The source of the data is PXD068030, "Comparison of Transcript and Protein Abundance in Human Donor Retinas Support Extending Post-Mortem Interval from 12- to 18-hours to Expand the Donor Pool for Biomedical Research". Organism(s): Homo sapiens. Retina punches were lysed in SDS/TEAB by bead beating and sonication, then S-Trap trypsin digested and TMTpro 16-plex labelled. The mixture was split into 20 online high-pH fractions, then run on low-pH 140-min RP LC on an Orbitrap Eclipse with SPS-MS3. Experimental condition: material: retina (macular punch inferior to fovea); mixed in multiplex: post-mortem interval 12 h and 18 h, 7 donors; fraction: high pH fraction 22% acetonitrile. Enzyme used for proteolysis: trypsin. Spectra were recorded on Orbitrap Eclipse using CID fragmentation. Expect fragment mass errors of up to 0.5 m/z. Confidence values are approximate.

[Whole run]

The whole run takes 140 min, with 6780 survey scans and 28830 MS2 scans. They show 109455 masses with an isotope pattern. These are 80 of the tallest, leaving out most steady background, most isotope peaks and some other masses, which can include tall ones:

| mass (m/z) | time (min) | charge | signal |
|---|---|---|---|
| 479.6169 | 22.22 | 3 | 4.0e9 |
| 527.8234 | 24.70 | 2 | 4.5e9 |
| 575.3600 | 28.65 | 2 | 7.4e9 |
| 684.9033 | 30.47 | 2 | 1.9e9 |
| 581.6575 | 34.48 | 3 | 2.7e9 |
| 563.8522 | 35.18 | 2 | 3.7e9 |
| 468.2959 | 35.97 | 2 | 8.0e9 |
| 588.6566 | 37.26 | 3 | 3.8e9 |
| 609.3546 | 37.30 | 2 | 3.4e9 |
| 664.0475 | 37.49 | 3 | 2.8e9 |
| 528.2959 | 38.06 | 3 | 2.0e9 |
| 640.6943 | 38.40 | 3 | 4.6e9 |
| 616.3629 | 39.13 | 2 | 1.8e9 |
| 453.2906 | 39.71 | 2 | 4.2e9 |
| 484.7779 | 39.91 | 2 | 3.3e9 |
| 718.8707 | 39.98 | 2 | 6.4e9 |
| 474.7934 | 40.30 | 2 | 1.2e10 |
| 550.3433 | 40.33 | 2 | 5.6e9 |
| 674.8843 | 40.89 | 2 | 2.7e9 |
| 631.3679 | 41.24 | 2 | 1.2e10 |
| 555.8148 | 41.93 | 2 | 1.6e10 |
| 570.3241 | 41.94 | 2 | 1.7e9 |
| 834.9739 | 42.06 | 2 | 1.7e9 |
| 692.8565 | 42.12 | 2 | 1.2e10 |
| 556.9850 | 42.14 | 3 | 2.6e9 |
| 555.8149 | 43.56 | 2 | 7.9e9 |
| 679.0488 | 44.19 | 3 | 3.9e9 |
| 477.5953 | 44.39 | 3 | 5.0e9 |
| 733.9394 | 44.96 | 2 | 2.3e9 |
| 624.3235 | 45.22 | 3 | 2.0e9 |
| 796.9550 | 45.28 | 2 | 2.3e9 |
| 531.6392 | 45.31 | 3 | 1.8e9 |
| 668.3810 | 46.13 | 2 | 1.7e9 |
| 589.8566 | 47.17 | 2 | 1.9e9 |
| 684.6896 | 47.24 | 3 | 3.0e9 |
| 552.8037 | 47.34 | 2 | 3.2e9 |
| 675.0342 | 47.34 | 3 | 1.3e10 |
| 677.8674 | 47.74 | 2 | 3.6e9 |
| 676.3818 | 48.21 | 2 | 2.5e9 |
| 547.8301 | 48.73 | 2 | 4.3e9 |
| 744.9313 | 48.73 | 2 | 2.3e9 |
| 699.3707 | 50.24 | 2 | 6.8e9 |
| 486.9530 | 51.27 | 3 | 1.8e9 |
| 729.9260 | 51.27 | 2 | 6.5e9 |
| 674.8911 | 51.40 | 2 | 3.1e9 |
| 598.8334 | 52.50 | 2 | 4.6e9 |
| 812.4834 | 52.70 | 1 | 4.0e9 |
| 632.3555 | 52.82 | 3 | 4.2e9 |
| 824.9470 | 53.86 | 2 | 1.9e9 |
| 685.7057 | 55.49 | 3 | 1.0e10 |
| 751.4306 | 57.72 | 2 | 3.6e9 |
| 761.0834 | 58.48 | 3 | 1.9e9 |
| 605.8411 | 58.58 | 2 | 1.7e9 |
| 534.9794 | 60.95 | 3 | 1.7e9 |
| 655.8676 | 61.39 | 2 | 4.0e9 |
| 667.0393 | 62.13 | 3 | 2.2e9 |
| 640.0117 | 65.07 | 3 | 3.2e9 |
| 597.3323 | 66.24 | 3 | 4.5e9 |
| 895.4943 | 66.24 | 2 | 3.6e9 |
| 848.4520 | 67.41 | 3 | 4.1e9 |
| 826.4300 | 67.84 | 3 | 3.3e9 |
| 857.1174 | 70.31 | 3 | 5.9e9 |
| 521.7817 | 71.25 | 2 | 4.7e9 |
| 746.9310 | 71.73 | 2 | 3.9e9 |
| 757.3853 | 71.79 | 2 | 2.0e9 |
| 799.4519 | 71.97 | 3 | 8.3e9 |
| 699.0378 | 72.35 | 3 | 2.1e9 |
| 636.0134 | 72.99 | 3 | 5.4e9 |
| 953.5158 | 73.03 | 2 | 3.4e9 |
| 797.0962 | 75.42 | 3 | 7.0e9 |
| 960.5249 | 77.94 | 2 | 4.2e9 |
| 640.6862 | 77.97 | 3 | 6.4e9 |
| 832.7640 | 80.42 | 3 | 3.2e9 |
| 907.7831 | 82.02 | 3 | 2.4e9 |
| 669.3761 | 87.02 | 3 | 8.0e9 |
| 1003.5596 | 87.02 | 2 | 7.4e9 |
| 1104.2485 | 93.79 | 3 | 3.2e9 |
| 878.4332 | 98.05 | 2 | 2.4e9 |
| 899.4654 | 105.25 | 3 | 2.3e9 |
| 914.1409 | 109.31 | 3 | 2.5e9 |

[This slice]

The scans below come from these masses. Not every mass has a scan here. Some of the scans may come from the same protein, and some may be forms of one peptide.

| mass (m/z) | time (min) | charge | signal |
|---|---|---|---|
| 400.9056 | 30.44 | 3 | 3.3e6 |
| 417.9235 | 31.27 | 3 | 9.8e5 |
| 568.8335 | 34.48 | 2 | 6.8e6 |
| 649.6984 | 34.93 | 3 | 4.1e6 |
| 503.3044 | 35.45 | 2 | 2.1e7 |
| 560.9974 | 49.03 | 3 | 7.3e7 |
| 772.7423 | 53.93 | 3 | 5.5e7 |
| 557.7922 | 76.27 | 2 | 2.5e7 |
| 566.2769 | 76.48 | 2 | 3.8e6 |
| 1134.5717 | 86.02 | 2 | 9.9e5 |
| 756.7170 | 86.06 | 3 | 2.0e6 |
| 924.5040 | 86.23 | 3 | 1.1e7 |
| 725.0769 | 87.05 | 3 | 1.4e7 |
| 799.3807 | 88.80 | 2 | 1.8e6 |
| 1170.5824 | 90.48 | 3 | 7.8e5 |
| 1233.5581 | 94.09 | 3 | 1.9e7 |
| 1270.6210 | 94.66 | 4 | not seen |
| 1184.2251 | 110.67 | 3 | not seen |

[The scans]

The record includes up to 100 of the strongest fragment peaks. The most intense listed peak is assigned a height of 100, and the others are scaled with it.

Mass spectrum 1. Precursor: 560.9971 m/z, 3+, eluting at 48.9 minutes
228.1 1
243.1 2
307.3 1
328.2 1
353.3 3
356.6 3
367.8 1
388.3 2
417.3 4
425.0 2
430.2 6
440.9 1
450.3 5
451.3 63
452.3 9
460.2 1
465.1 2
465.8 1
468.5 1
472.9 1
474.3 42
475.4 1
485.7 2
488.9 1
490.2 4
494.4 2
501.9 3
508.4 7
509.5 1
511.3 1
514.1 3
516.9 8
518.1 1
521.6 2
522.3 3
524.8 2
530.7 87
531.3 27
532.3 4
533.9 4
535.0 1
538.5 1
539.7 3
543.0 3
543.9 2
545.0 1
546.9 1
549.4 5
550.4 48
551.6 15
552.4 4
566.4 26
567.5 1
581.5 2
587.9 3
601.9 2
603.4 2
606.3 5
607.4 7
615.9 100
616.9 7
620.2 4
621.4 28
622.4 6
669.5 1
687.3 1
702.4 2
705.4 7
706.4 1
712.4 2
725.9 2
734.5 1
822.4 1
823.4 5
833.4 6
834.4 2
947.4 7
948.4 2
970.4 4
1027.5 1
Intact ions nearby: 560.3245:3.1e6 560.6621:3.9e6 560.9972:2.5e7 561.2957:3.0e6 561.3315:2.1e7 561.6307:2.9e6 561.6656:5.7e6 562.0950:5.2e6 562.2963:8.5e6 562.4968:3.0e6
ID: [+304.2071]-MLANLVM[+15.9949]HK[+304.2071] [low]; alternatively [+304.2071]-DSPEIERVK[+304.2071] [very low]
Different peptides fit this precursor.
Peak annotations under the best match:
| m/z | ion |
|---|---|
| 615.9 | b8(2+) |
| 451.3 | y1 |
| 474.3 | y5(2+) |
| 531.3 | y6(2+) or b2-18 |
| 566.4 | y7(2+) |
| 452.3 | y1 13C |
| 947.4 | y5 |
| 549.4 | b2 |
| 620.2 | b3 |
| 948.4 | y5 13C |

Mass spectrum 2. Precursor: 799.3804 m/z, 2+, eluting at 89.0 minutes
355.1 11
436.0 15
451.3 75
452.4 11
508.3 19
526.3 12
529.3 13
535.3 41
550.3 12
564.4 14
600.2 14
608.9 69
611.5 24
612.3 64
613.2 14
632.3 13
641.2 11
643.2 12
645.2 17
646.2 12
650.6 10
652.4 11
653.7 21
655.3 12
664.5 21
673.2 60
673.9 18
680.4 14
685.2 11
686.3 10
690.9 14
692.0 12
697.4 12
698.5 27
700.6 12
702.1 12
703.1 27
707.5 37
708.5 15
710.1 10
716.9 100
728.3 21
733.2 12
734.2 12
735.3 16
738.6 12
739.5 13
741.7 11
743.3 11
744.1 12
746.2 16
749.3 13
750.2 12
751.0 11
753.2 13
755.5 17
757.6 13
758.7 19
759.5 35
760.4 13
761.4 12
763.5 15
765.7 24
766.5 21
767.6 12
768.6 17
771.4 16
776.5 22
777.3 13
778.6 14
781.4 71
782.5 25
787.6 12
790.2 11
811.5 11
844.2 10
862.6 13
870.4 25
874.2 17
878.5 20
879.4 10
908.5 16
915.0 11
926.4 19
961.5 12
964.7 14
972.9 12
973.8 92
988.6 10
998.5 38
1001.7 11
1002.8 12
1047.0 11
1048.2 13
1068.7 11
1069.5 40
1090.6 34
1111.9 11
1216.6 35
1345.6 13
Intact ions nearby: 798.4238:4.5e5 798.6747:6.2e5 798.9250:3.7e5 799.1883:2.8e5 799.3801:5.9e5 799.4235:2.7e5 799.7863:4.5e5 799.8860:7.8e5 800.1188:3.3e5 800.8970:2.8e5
ID: [+304.2071]-EYC[+57.0215]IQAFESF [high]
Peak annotations:
| m/z | ion |
|---|---|
| 1069.5 | b6 |
| 998.5 | b5 |
| 1216.6 | b7 |
| 870.4 | b4 |
| 728.3 | y6 |
| 600.2 | y5 |
| 529.3 | y4 |
| 1345.6 | b8 |

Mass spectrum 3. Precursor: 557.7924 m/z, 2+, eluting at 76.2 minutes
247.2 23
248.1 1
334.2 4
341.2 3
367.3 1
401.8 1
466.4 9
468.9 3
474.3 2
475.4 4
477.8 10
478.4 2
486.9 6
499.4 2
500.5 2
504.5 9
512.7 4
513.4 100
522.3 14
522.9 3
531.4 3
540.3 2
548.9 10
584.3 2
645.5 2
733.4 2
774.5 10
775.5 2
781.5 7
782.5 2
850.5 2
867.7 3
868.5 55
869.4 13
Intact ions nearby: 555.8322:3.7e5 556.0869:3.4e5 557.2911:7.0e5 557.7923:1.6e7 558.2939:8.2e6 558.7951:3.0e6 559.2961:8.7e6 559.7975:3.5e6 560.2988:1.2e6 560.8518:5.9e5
ID: not identified

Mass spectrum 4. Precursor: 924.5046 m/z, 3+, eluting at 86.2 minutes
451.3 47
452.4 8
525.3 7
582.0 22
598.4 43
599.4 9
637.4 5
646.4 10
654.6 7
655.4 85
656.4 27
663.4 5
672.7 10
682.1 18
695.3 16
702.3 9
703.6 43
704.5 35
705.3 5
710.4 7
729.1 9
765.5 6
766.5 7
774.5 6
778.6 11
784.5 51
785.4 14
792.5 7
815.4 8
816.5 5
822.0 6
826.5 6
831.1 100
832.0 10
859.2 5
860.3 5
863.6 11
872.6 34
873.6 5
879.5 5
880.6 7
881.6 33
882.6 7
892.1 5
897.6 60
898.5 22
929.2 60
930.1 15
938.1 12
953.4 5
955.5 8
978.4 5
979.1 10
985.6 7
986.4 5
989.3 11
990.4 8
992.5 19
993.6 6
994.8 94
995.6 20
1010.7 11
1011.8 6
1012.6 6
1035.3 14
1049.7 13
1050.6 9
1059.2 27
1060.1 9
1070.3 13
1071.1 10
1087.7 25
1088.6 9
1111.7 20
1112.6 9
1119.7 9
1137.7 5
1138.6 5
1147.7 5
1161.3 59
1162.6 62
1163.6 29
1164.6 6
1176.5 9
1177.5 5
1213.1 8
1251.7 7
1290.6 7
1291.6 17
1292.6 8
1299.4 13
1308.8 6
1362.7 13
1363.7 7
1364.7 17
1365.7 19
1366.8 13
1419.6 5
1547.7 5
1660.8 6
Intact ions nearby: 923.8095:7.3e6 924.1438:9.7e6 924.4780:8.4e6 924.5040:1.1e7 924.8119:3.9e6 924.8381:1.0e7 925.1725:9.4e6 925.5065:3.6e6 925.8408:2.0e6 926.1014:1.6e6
ID: [+304.2071]-ETQEEAGIEAGQLTIIEGFK[+304.2071] [very high]
Peak annotations:
| m/z | ion |
|---|---|
| 831.1 | b13(2+) |
| 994.8 | b16(2+) |
| 655.4 | y3 |
| 1162.6 | b8 |
| 897.6 | y5 |
| 929.2 | b15-18(2+) |
| 1161.3 | b19(2+) |
| 784.5 | y4 |
| 451.3 | y1 |
| 598.4 | y2 |
| 872.6 | b14-18(2+) |
| 881.6 | b14(2+) |
| 1163.6 | b8 13C |
| 656.4 | y3 13C |
| 1059.2 | b17(2+) |
| 1087.7 | b18(2+) |
| 898.5 | y5 13C |
| 1111.7 | y7 |
| 992.5 | b6 |
| 682.1 | b10(2+) |
| 1291.6 | b9 |
| 785.4 | y4 13C |
| 1362.7 | b10 |
| 938.1 | b15(2+) |
| 1010.7 | y6 |
| 646.4 | b3-17 or b9(2+) |
| 599.4 | y2 13C |
| 1112.6 | y7 13C |
| 1292.6 | b9 13C |
| 452.4 | y1 13C |
| 710.4 | b11(2+) |
| 985.6 | b16-18(2+) |
| 1363.7 | b10 13C |
| 880.6 | y5-17 |
| 792.5 | b4 |
| 766.5 | y4-18 |
| 765.5 | b12-18(2+) |
| 1660.8 | b13 |
| 822.0 | b13-18(2+) |
| 1011.8 | y6 13C |
| 637.4 | y3-18 |
| 1547.7 | b12 |
| 1419.6 | b11 |
| 663.4 | b3 |
| 879.5 | y5-18 |

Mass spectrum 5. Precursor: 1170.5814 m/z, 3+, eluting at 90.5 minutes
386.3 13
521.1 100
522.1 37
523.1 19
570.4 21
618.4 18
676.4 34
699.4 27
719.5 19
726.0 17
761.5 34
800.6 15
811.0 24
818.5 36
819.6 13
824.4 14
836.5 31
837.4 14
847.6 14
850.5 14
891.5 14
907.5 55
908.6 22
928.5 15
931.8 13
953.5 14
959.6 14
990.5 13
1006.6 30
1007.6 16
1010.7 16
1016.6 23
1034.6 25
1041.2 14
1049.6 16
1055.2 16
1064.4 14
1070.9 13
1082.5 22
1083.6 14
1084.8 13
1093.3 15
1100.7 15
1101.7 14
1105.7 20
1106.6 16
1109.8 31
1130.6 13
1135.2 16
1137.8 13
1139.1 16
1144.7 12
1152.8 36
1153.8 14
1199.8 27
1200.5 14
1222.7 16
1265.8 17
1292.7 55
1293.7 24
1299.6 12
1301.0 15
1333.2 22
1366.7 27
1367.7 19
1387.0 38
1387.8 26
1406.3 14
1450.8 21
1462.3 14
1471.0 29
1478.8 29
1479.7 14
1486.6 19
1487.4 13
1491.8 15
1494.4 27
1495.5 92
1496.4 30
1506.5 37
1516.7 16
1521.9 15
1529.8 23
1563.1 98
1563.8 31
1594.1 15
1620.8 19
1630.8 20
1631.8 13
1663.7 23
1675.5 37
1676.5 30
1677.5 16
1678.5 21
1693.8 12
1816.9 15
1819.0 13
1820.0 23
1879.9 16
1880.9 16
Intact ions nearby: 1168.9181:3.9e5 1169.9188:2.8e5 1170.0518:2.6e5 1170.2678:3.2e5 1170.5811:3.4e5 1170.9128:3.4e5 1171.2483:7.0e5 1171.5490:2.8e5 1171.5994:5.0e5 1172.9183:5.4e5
ID: [+304.2071]-SILTVSEEEWNTGETYTC[+57.0215]VVAHEALPNR [very high]
Peak annotations:
| m/z | ion |
|---|---|
| 1563.1 | b25(2+) |
| 907.5 | y8 |
| 1292.7 | b9 |
| 1506.5 | b24(2+) |
| 818.5 | b5 |
| 1109.8 | y19(2+) |
| 836.5 | y7 |
| 1006.6 | y9 |
| 1478.8 | b10 |
| 1471.0 | b23(2+) |
| 699.4 | y6 |
| 1366.7 | y12 |
| 1034.6 | b7 |
| 1293.7 | b9 13C |
| 1529.8 | y13 |
| 1016.6 | y18(2+) or b7-18 |
| 908.6 | y8 13C |
| 1450.8 | a10 |
| 570.4 | y5 |
| 1105.7 | y10 |
| 1630.8 | y14 |
| 719.5 | b4 |
| 1367.7 | y12 13C |
| 618.4 | b3 |
| 1106.6 | y10 13C |
| 1007.6 | y9 13C |
| 1879.9 | b14 |
| 1880.9 | b14 13C |
| 1816.9 | y16 |
| 959.6 | y17(2+) |
| 1479.7 | b10 13C |
| 1406.3 | b22(2+) |
| 837.4 | y7 13C |
| 386.3 | y3 |
| 1631.8 | y14 13C |
| 819.6 | b5 13C |
| 1693.8 | b12 |

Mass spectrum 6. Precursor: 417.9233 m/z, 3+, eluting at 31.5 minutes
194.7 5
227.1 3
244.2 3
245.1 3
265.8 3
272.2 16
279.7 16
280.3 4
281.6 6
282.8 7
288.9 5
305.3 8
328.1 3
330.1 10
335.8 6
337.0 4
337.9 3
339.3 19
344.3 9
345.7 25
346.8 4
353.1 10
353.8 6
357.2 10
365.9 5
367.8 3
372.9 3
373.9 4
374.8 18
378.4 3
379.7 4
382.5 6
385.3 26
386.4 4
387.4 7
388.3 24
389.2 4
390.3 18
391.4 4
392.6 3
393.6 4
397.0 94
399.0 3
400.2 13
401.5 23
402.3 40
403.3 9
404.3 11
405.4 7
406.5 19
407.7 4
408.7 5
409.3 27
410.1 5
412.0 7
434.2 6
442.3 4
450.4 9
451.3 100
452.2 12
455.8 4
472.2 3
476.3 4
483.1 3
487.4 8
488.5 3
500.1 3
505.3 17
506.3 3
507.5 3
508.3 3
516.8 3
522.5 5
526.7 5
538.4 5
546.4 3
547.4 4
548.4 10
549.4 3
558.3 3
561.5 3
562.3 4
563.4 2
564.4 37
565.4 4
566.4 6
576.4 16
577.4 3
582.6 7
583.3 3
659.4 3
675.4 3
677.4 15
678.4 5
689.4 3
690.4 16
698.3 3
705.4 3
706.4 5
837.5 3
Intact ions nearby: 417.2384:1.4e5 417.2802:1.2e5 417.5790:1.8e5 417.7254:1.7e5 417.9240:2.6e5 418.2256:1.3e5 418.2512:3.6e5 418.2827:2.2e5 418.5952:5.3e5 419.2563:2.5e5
ID: [+304.2071]-GAEPAAK[+304.2071] [high]
Peak annotations:
| m/z | ion |
|---|---|
| 451.3 | y1 |
| 345.7 | y4(2+) |
| 401.5 | b6(2+) or y5-18(2+) |
| 505.3 | y2-17 |
| 576.4 | y3-17 |
| 690.4 | y4 |
| 452.2 | y1 13C |
| 330.1 | b4(2+) |
| 562.3 | b3 |
| 577.4 | y3-17 13C |
| 506.3 | y2-17 13C |
| 659.4 | b4 |

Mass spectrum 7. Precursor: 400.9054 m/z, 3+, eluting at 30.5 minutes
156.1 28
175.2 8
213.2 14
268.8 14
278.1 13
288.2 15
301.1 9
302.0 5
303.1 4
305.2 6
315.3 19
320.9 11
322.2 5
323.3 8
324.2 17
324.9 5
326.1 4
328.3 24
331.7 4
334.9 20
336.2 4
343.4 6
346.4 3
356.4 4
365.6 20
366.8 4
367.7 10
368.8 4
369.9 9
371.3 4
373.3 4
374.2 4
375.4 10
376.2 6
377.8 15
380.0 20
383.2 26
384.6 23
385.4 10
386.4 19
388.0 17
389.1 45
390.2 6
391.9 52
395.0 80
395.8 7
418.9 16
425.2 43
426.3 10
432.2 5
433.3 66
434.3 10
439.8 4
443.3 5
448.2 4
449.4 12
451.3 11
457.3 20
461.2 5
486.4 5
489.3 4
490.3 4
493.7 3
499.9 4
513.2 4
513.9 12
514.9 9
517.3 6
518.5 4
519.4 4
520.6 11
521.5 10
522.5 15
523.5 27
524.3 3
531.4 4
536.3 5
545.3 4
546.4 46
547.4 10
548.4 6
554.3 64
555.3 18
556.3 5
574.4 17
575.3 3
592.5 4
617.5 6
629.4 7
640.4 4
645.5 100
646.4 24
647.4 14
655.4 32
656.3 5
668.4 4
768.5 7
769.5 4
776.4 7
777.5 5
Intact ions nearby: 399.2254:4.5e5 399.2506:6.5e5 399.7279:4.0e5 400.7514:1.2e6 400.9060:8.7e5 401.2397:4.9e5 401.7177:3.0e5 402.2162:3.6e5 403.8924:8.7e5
ID: [+304.2071]-QLTEHLR [very high]
Peak annotations:
| m/z | ion |
|---|---|
| 395.0 | precursor-18(3+) |
| 433.3 | b1 |
| 554.3 | y4 |
| 546.4 | b2 |
| 389.1 | b4(2+) |
| 425.2 | y3 |
| 655.4 | y5 |
| 328.3 | y5(2+) |
| 457.3 | b5(2+) |
| 555.3 | y4 13C |
| 288.2 | y2 |
| 513.9 | b6(2+) |
| 434.3 | b1 13C |
| 426.3 | y3 13C |
| 547.4 | b2 13C |
| 175.2 | y1 |
| 629.4 | b3-18 |
| 776.4 | b4 |
| 768.5 | y6 |
| 656.3 | y5 13C |
| 777.5 | b4 13C |
| 769.5 | y6 13C |

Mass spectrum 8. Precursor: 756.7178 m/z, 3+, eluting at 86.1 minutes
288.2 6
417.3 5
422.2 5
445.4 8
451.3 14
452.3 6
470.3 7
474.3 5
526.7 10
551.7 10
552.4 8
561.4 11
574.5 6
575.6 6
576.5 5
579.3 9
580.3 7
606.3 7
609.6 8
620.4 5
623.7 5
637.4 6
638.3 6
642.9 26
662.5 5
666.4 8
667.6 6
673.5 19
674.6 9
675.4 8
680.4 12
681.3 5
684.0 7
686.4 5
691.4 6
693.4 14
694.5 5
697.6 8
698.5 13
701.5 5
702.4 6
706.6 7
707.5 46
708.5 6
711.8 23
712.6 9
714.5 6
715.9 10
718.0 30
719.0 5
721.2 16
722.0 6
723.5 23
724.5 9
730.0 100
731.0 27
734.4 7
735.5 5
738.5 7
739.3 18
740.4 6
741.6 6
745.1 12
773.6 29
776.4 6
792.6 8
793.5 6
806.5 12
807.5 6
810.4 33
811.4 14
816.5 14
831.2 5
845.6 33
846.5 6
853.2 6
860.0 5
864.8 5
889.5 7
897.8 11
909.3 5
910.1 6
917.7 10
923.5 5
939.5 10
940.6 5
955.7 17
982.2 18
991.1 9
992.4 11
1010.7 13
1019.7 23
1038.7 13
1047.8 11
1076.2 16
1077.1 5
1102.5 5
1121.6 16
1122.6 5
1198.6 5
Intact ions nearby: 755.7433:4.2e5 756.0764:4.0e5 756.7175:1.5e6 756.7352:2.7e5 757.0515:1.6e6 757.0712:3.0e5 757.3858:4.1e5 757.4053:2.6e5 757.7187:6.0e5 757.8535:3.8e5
ID: [+304.2071]-QYTIEYDQISGSGYQLV [high]
Peak annotations:
| m/z | ion |
|---|---|
| 730.0 | b9(2+) |
| 810.4 | y8 or b4 |
| 845.6 | b12(2+) |
| 773.6 | b10(2+) |
| 1019.7 | b15(2+) |
| 723.5 | y7 |
| 673.5 | b8(2+) |
| 955.7 | b14(2+) |
| 1076.2 | b16(2+) |
| 1010.7 | b15-18(2+) |
| 680.4 | b3-17 |
| 561.4 | y5-18 |
| 939.5 | b5 |
| 579.3 | y5 |
| 724.5 | y7 13C |
| 666.4 | y6 |
| 681.3 | b3-17 13C |
| 923.5 | y9 |
| 940.6 | b5 13C |
| 1102.5 | b6 |

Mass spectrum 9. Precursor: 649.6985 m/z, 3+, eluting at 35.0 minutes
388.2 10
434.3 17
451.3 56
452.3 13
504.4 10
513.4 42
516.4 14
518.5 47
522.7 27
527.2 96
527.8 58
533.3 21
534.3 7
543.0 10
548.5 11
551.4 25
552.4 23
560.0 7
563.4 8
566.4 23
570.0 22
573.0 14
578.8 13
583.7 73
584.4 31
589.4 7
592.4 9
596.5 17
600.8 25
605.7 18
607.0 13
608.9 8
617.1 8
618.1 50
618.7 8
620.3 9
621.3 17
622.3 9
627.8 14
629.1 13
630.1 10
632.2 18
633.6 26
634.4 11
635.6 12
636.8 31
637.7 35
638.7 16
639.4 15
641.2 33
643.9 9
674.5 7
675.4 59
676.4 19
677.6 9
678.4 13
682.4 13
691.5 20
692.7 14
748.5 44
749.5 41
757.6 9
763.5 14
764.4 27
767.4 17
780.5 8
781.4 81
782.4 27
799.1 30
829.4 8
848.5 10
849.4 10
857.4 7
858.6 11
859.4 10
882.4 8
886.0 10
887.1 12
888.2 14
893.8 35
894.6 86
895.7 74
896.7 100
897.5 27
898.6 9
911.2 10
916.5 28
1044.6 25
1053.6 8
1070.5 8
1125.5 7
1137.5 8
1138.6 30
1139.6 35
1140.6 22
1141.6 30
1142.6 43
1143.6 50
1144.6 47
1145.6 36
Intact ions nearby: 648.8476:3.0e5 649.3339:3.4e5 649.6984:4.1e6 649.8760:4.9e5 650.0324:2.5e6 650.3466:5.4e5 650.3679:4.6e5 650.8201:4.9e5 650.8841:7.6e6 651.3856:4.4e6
ID: [+304.2071]-ELQPGSHIQSDK[+304.2071] [very high]
Peak annotations:
| m/z | ion |
|---|---|
| 527.2 | b7(2+) |
| 894.6 | y5 |
| 781.4 | y4 |
| 583.7 | b8(2+) |
| 675.4 | b3 |
| 451.3 | y1 |
| 636.8 | y9(2+) |
| 916.5 | b6 |
| 764.4 | y4-17 |
| 782.4 | y4 13C |
| 566.4 | y2 |
| 691.5 | b10(2+) |
| 676.4 | b3 13C |
| 434.3 | b1 |
| 516.4 | y6(2+) |
| 452.3 | y1 13C |
| 757.6 | y11(2+) |
| 643.9 | precursor-18(3+) |
| 829.4 | b5 |
| 1053.6 | b7 |
| 560.0 | y7(2+) |

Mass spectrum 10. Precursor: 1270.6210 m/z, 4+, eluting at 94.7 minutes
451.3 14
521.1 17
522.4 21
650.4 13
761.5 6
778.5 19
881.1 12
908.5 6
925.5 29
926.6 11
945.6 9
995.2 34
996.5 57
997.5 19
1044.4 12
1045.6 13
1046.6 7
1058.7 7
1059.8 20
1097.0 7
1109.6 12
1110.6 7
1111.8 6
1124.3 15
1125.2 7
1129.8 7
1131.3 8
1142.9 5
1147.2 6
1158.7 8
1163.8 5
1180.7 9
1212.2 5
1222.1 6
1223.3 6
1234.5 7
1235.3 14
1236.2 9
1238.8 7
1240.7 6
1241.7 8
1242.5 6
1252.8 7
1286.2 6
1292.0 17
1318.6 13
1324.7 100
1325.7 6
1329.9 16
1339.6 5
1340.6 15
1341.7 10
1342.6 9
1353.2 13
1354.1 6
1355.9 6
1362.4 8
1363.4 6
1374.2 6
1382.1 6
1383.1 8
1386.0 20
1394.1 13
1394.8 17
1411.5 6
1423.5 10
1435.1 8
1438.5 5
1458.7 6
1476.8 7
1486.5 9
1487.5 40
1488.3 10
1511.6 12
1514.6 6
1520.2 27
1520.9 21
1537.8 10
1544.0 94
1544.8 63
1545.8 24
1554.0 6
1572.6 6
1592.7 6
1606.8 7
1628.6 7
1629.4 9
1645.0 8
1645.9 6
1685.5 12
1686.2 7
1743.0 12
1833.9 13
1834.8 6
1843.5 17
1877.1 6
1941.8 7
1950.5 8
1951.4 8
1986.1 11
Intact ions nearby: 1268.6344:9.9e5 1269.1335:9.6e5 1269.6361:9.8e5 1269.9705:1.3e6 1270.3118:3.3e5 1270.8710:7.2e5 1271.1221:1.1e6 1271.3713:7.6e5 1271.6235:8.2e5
ID: [+304.2071]-K[+304.2071]APEPEEEIEEVEES[+79.9663]EDEGEDPALDSLSQAIAFQQAK[+304.2071] [high]
Peak annotations:
| m/z | ion |
|---|---|
| 1324.7 | y22-18(2+) |
| 996.5 | y6 |
| 1487.5 | b20(2+) |
| 995.2 | b12(2+) |
| 925.5 | y5 |
| 522.4 | y2 |
| 1059.8 | b13(2+) |
| 778.5 | y4 |
| 997.5 | y6 13C |
| 1329.9 | b17(2+) |
| 1124.3 | b14(2+) |
| 451.3 | y1 |
| 1394.1 | b18(2+) |
| 650.4 | y3 |
| 1833.9 | b27-18(2+) |
| 1743.0 | b25(2+) or b10-18 |
| 1109.6 | y7 |
| 1685.5 | b24(2+) |
| 881.1 | b10(2+) |
| 1986.1 | b30(2+) |
| 926.6 | y5 13C |
| 1180.7 | y8 |
| 945.6 | b11(2+) |
| 1158.7 | b15-98(2+) |
| 1950.5 | b29(2+) |
| 1110.6 | y7 13C |
| 1628.6 | b23(2+) |
| 761.5 | y4-17 |
| 1223.3 | b16-98(2+) |
| 908.5 | y5-17 |
| 1147.2 | y19(2+) |

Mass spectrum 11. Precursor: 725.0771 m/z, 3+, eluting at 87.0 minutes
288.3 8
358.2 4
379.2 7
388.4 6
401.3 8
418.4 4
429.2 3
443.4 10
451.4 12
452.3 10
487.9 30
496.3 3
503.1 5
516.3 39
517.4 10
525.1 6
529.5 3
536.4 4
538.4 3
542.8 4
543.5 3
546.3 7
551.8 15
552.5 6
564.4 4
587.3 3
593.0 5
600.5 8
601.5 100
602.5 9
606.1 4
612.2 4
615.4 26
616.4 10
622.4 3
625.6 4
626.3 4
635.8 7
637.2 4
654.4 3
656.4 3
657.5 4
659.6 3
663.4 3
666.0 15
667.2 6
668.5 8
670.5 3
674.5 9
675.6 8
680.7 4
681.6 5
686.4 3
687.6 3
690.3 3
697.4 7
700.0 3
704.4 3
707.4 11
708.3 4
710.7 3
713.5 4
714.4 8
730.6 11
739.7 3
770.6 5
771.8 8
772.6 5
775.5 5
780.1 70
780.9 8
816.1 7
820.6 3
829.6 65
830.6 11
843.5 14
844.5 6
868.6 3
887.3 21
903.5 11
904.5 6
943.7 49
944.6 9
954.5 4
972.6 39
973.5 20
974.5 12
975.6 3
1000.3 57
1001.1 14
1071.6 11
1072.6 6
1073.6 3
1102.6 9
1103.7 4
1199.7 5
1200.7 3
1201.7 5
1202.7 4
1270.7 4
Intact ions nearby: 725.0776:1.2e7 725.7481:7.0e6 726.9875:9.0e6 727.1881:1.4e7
ID: [+304.2071]-LQQTQAQVEEVVDIIR [very high]
Peak annotations:
| m/z | ion |
|---|---|
| 601.5 | b8(2+) |
| 780.1 | b11(2+) |
| 829.6 | b12(2+) |
| 1000.3 | b15(2+) |
| 943.7 | b14(2+) |
| 516.3 | y4 |
| 972.6 | y8 |
| 487.9 | b6(2+) |
| 615.4 | y5 |
| 887.3 | b13(2+) |
| 973.5 | y8 13C |
| 666.0 | b9(2+) |
| 843.5 | y7 |
| 903.5 | b5 |
| 730.6 | b10(2+) |
| 1071.6 | y9 |
| 517.4 | y4 13C |
| 616.4 | y5 13C |
| 674.5 | b3 |
| 1102.6 | b7 |
| 600.5 | y10(2+) |
| 714.4 | y6 |
| 401.3 | y3 |
| 288.3 | y2 |
| 697.4 | y6-17 |
| 635.8 | y11(2+) |
| 546.3 | b2 |
| 1072.6 | y9 13C |
| 904.5 | b5 13C |
| 844.5 | y7 13C |
| 775.5 | b4 |
| 1201.7 | b8 |
| 1199.7 | y10 |
| 418.4 | b1 |
| 1103.7 | b7 13C |
| 1202.7 | b8 13C |
| 1270.7 | y11 |
| 536.4 | y9(2+) |
| 1200.7 | y10 13C |
| 700.0 | y12(2+) |
| 656.4 | b3-18 |

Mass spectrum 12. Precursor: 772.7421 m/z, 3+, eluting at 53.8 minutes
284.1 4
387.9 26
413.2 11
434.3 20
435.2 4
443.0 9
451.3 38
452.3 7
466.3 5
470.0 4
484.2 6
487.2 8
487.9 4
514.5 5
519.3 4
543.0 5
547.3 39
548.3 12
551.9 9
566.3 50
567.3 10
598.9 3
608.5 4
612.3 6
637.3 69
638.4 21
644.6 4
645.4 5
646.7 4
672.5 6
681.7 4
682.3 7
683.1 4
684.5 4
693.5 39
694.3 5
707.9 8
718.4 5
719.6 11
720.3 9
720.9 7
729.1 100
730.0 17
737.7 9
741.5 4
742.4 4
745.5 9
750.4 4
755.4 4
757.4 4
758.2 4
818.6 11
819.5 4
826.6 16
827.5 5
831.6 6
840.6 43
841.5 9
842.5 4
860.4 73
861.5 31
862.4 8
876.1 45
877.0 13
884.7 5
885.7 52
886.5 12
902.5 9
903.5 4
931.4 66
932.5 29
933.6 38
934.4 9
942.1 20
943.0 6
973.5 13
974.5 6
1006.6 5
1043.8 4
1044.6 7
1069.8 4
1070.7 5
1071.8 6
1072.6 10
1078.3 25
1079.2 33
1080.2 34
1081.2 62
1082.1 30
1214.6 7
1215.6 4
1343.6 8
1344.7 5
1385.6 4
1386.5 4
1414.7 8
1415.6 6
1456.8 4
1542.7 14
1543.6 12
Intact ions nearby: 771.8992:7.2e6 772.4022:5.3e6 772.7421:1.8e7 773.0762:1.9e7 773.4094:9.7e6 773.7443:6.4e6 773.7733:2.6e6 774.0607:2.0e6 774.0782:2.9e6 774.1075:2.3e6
ID: [+304.2071]-EIPTDAPWEAQHADK[+304.2071] [very high]
Peak annotations:
| m/z | ion |
|---|---|
| 729.1 | y10(2+) |
| 860.4 | b5 |
| 637.3 | y3 |
| 931.4 | b6 |
| 885.7 | y13(2+) |
| 566.3 | y2 |
| 876.1 | b13(2+) |
| 840.6 | b12(2+) |
| 547.3 | b2 |
| 693.5 | y9(2+) |
| 933.6 | b14(2+) |
| 451.3 | y1 |
| 861.5 | b5 13C |
| 932.5 | b6 13C |
| 387.9 | y4(2+) |
| 638.4 | y3 13C |
| 434.3 | b1 |
| 942.1 | y14(2+) |
| 1542.7 | b11 |
| 973.5 | y6 |
| 1543.6 | b11 13C |
| 567.3 | y2 13C |
| 551.9 | y7(2+) |
| 745.5 | b4 |
| 902.5 | y5 |
| 487.2 | y6(2+) |
| 707.9 | b10(2+) |
| 1343.6 | b9 |
| 1414.7 | b10 |
| 452.3 | y1 13C |
| 1214.6 | b8 |
| 974.5 | y6 13C |
| 1415.6 | b10 13C |
| 1344.7 | b9 13C |
| 435.2 | b1 13C |
| 1215.6 | b8 13C |
| 757.4 | y4-17 |
| 519.3 | a2 |
| 1456.8 | y10 |

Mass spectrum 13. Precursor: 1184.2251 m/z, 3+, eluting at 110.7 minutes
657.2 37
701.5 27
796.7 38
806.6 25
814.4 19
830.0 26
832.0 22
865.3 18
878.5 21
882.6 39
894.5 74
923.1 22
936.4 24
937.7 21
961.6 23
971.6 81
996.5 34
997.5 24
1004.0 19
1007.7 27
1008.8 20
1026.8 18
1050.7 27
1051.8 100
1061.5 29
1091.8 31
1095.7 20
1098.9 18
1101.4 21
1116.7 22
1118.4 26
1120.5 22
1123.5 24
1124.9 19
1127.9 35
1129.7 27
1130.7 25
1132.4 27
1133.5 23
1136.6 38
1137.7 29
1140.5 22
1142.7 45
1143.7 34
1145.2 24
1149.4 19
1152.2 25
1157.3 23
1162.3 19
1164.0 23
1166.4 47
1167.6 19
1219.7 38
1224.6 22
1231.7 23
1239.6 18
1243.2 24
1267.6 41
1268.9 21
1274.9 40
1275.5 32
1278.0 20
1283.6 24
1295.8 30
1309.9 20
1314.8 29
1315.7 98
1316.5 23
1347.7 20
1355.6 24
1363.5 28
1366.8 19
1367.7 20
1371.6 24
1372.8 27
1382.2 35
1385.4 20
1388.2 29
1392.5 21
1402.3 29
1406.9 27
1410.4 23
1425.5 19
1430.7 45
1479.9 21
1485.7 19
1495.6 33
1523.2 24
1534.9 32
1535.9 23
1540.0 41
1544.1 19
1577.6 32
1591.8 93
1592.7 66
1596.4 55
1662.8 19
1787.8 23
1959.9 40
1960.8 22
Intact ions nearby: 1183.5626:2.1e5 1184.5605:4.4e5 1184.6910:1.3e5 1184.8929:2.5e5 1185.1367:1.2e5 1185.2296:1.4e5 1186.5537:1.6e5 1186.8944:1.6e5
ID: [+304.2071]-AGQSTEEEMYNNETAGPAFEEFLDLLGQR [very high]
Peak annotations:
| m/z | ion |
|---|---|
| 1591.8 | y14 |
| 971.6 | b15-18(2+) |
| 1592.7 | y14 13C |
| 1596.4 | b26(2+) |
| 1166.4 | b19(2+) |
| 1430.7 | b10 |
| 1142.7 | y20(2+) |
| 1540.0 | b25(2+) |
| 1267.6 | b9 |
| 1959.9 | b15 |
| 882.6 | y16(2+) |
| 1136.6 | b8 |
| 1219.7 | y10 |
| 796.7 | y14(2+) |
| 1495.6 | y26(2+) |
| 1534.9 | y13 |
| 1295.8 | b21(2+) |
| 1137.7 | b8 13C |
| 1061.5 | y19(2+) |
| 701.5 | y6 |
| 961.6 | y8 |
| 1787.8 | b13 |
| 1535.9 | y13 13C |
| 1960.8 | b15 13C |
| 832.0 | y15(2+) |
| 878.5 | b6 |
| 1367.7 | y11 13C |
| 1662.8 | y15 |
| 1366.8 | y11 |
| 1004.0 | y18(2+) |
| 814.4 | y7 |
| 1239.6 | a9 |

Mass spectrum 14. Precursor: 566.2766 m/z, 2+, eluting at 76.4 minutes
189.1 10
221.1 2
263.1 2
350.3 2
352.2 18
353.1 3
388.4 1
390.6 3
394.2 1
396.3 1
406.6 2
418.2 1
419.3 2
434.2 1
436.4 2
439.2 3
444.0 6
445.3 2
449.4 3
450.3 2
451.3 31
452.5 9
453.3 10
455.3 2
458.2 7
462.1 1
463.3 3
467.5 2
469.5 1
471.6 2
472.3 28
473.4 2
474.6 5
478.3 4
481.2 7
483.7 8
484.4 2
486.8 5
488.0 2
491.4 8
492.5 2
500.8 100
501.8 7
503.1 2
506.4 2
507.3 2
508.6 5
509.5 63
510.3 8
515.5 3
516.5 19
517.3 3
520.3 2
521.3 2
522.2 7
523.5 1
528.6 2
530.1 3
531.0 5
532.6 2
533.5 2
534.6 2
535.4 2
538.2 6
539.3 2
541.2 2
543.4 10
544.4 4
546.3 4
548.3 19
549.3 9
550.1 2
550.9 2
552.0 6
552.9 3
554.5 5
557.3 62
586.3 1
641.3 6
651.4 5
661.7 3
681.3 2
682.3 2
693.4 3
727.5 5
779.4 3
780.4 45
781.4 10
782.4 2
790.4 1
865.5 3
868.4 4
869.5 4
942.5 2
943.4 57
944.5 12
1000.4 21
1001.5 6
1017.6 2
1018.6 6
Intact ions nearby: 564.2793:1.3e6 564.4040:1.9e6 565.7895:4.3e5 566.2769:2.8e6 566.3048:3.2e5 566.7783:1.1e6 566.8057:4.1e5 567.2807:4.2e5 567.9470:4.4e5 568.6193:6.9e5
ID: unassigned

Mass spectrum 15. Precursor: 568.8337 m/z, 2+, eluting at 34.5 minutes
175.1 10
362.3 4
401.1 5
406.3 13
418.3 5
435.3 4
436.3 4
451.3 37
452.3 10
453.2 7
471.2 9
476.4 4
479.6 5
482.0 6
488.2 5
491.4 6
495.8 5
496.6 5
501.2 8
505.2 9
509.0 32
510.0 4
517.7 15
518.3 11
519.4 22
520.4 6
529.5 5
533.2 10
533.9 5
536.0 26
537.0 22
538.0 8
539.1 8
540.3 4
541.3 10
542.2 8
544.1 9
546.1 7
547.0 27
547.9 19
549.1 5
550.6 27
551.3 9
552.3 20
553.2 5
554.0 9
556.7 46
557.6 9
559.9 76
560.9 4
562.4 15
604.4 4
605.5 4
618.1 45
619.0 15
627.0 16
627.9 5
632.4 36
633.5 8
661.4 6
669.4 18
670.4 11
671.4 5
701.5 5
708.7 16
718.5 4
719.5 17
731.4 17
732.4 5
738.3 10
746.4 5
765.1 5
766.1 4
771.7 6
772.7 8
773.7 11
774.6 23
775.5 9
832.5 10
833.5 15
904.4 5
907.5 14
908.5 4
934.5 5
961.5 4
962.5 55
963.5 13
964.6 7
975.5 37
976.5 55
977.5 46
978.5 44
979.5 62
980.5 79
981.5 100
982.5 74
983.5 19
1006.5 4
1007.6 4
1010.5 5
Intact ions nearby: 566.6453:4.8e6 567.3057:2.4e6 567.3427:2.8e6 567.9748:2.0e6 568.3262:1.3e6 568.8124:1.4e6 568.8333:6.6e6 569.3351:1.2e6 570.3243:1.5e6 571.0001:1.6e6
ID: [+304.2071]-TLLSNER [very high]
Peak annotations:
| m/z | ion |
|---|---|
| 559.9 | precursor-18(2+) |
| 962.5 | b6 |
| 618.1 | y5 |
| 632.4 | b3 |
| 519.4 | b2 |
| 731.4 | y6 |
| 719.5 | b4 |
| 619.0 | y5 13C |
| 833.5 | b5 |
| 963.5 | b6 13C |
| 406.3 | b1 |
| 175.1 | y1 |
| 505.2 | y4 |
| 501.2 | b2-18 |
| 633.5 | b3 13C |
| 520.4 | b2 13C |
| 491.4 | a2 |
| 488.2 | y4-17 |
| 701.5 | b4-18 |
| 401.1 | y3-17 |
| 418.3 | y3 |
| 732.4 | y6 13C |
| 604.4 | a3 |

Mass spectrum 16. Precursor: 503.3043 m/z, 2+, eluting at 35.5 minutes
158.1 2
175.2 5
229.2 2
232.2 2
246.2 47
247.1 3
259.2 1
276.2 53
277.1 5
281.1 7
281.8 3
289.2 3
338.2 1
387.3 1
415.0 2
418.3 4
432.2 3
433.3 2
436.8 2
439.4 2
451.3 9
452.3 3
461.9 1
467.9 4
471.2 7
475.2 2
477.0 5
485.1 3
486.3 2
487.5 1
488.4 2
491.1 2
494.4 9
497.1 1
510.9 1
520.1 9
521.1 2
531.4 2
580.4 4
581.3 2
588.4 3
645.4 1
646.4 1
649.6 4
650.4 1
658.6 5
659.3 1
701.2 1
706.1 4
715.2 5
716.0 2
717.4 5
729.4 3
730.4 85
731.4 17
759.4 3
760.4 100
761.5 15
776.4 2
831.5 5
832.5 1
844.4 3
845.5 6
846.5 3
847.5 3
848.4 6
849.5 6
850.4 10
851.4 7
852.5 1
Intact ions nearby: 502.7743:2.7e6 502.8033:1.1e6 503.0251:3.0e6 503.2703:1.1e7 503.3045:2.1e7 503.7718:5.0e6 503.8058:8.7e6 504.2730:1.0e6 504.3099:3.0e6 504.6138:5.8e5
ID: [+304.2071]-LLDGGAR [moderate]
Peak annotations:
| m/z | ion |
|---|---|
| 760.4 | b5 |
| 246.2 | y2 |
| 761.5 | b5 13C |
| 494.4 | precursor-18(2+) |
| 175.2 | y1 |
| 831.5 | b6 |
| 418.3 | b1 |
| 588.4 | y6 |
| 531.4 | b2 |
| 832.5 | b6 13C |

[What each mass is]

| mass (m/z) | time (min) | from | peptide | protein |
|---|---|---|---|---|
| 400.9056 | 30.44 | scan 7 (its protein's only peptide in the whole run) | [+304.2071]-QLTEHLR | ZNF425 (or a close relative) (rests on one peptide) |
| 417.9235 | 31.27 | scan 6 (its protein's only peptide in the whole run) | [+304.2071]-GAEPAAK[+304.2071] | PPP1R26 (rests on one peptide) |
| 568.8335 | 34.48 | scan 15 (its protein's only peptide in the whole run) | [+304.2071]-TLLSNER | MTNAP1 (rests on one peptide) |
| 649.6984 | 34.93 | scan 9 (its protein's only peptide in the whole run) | [+304.2071]-ELQPGSHIQSDK[+304.2071] | CHDH (rests on one peptide) |
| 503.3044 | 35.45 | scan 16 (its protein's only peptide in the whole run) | [+304.2071]-LLDGGAR (uncertain) | POP7 (or a close relative), if the peptide is right (rests on one peptide) |
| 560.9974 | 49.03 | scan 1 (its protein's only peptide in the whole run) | [+304.2071]-MLANLVM[+15.9949]HK[+304.2071] (uncertain) | OR2A12, if the peptide is right (rests on one peptide) |
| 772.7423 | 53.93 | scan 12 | [+304.2071]-EIPTDAPWEAQHADK[+304.2071] | MAOA |
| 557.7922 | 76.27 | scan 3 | no label | - |
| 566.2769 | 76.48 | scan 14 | no label | - |
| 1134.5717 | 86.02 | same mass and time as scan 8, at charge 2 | [+304.2071]-QYTIEYDQISGSGYQLV | ZDHHC17 |
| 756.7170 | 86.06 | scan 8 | [+304.2071]-QYTIEYDQISGSGYQLV | ZDHHC17 |
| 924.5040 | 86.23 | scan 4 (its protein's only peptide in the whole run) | [+304.2071]-ETQEEAGIEAGQLTIIEGFK[+304.2071] | NUDT2 (rests on one peptide) |
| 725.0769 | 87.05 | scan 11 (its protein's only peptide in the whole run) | [+304.2071]-LQQTQAQVEEVVDIIR | VAMP1 (rests on one peptide) |
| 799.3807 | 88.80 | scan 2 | [+304.2071]-EYC[+57.0215]IQAFESF | CAND1 |
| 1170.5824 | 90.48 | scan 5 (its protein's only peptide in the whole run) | [+304.2071]-SILTVSEEEWNTGETYTC[+57.0215]VVAHEALPNR | IGHM (rests on one peptide) |
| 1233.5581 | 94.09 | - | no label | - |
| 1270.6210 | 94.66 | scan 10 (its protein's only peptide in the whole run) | [+304.2071]-K[+304.2071]APEPEEEIEEVEES[+79.9663]EDEGEDPALDSLSQAIAFQQAK[+304.2071] | ZCRB1 (rests on one peptide) |
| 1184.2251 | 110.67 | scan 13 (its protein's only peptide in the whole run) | [+304.2071]-AGQSTEEEMYNNETAGPAFEEFLDLLGQR | SIPA1L2 (rests on one peptide) |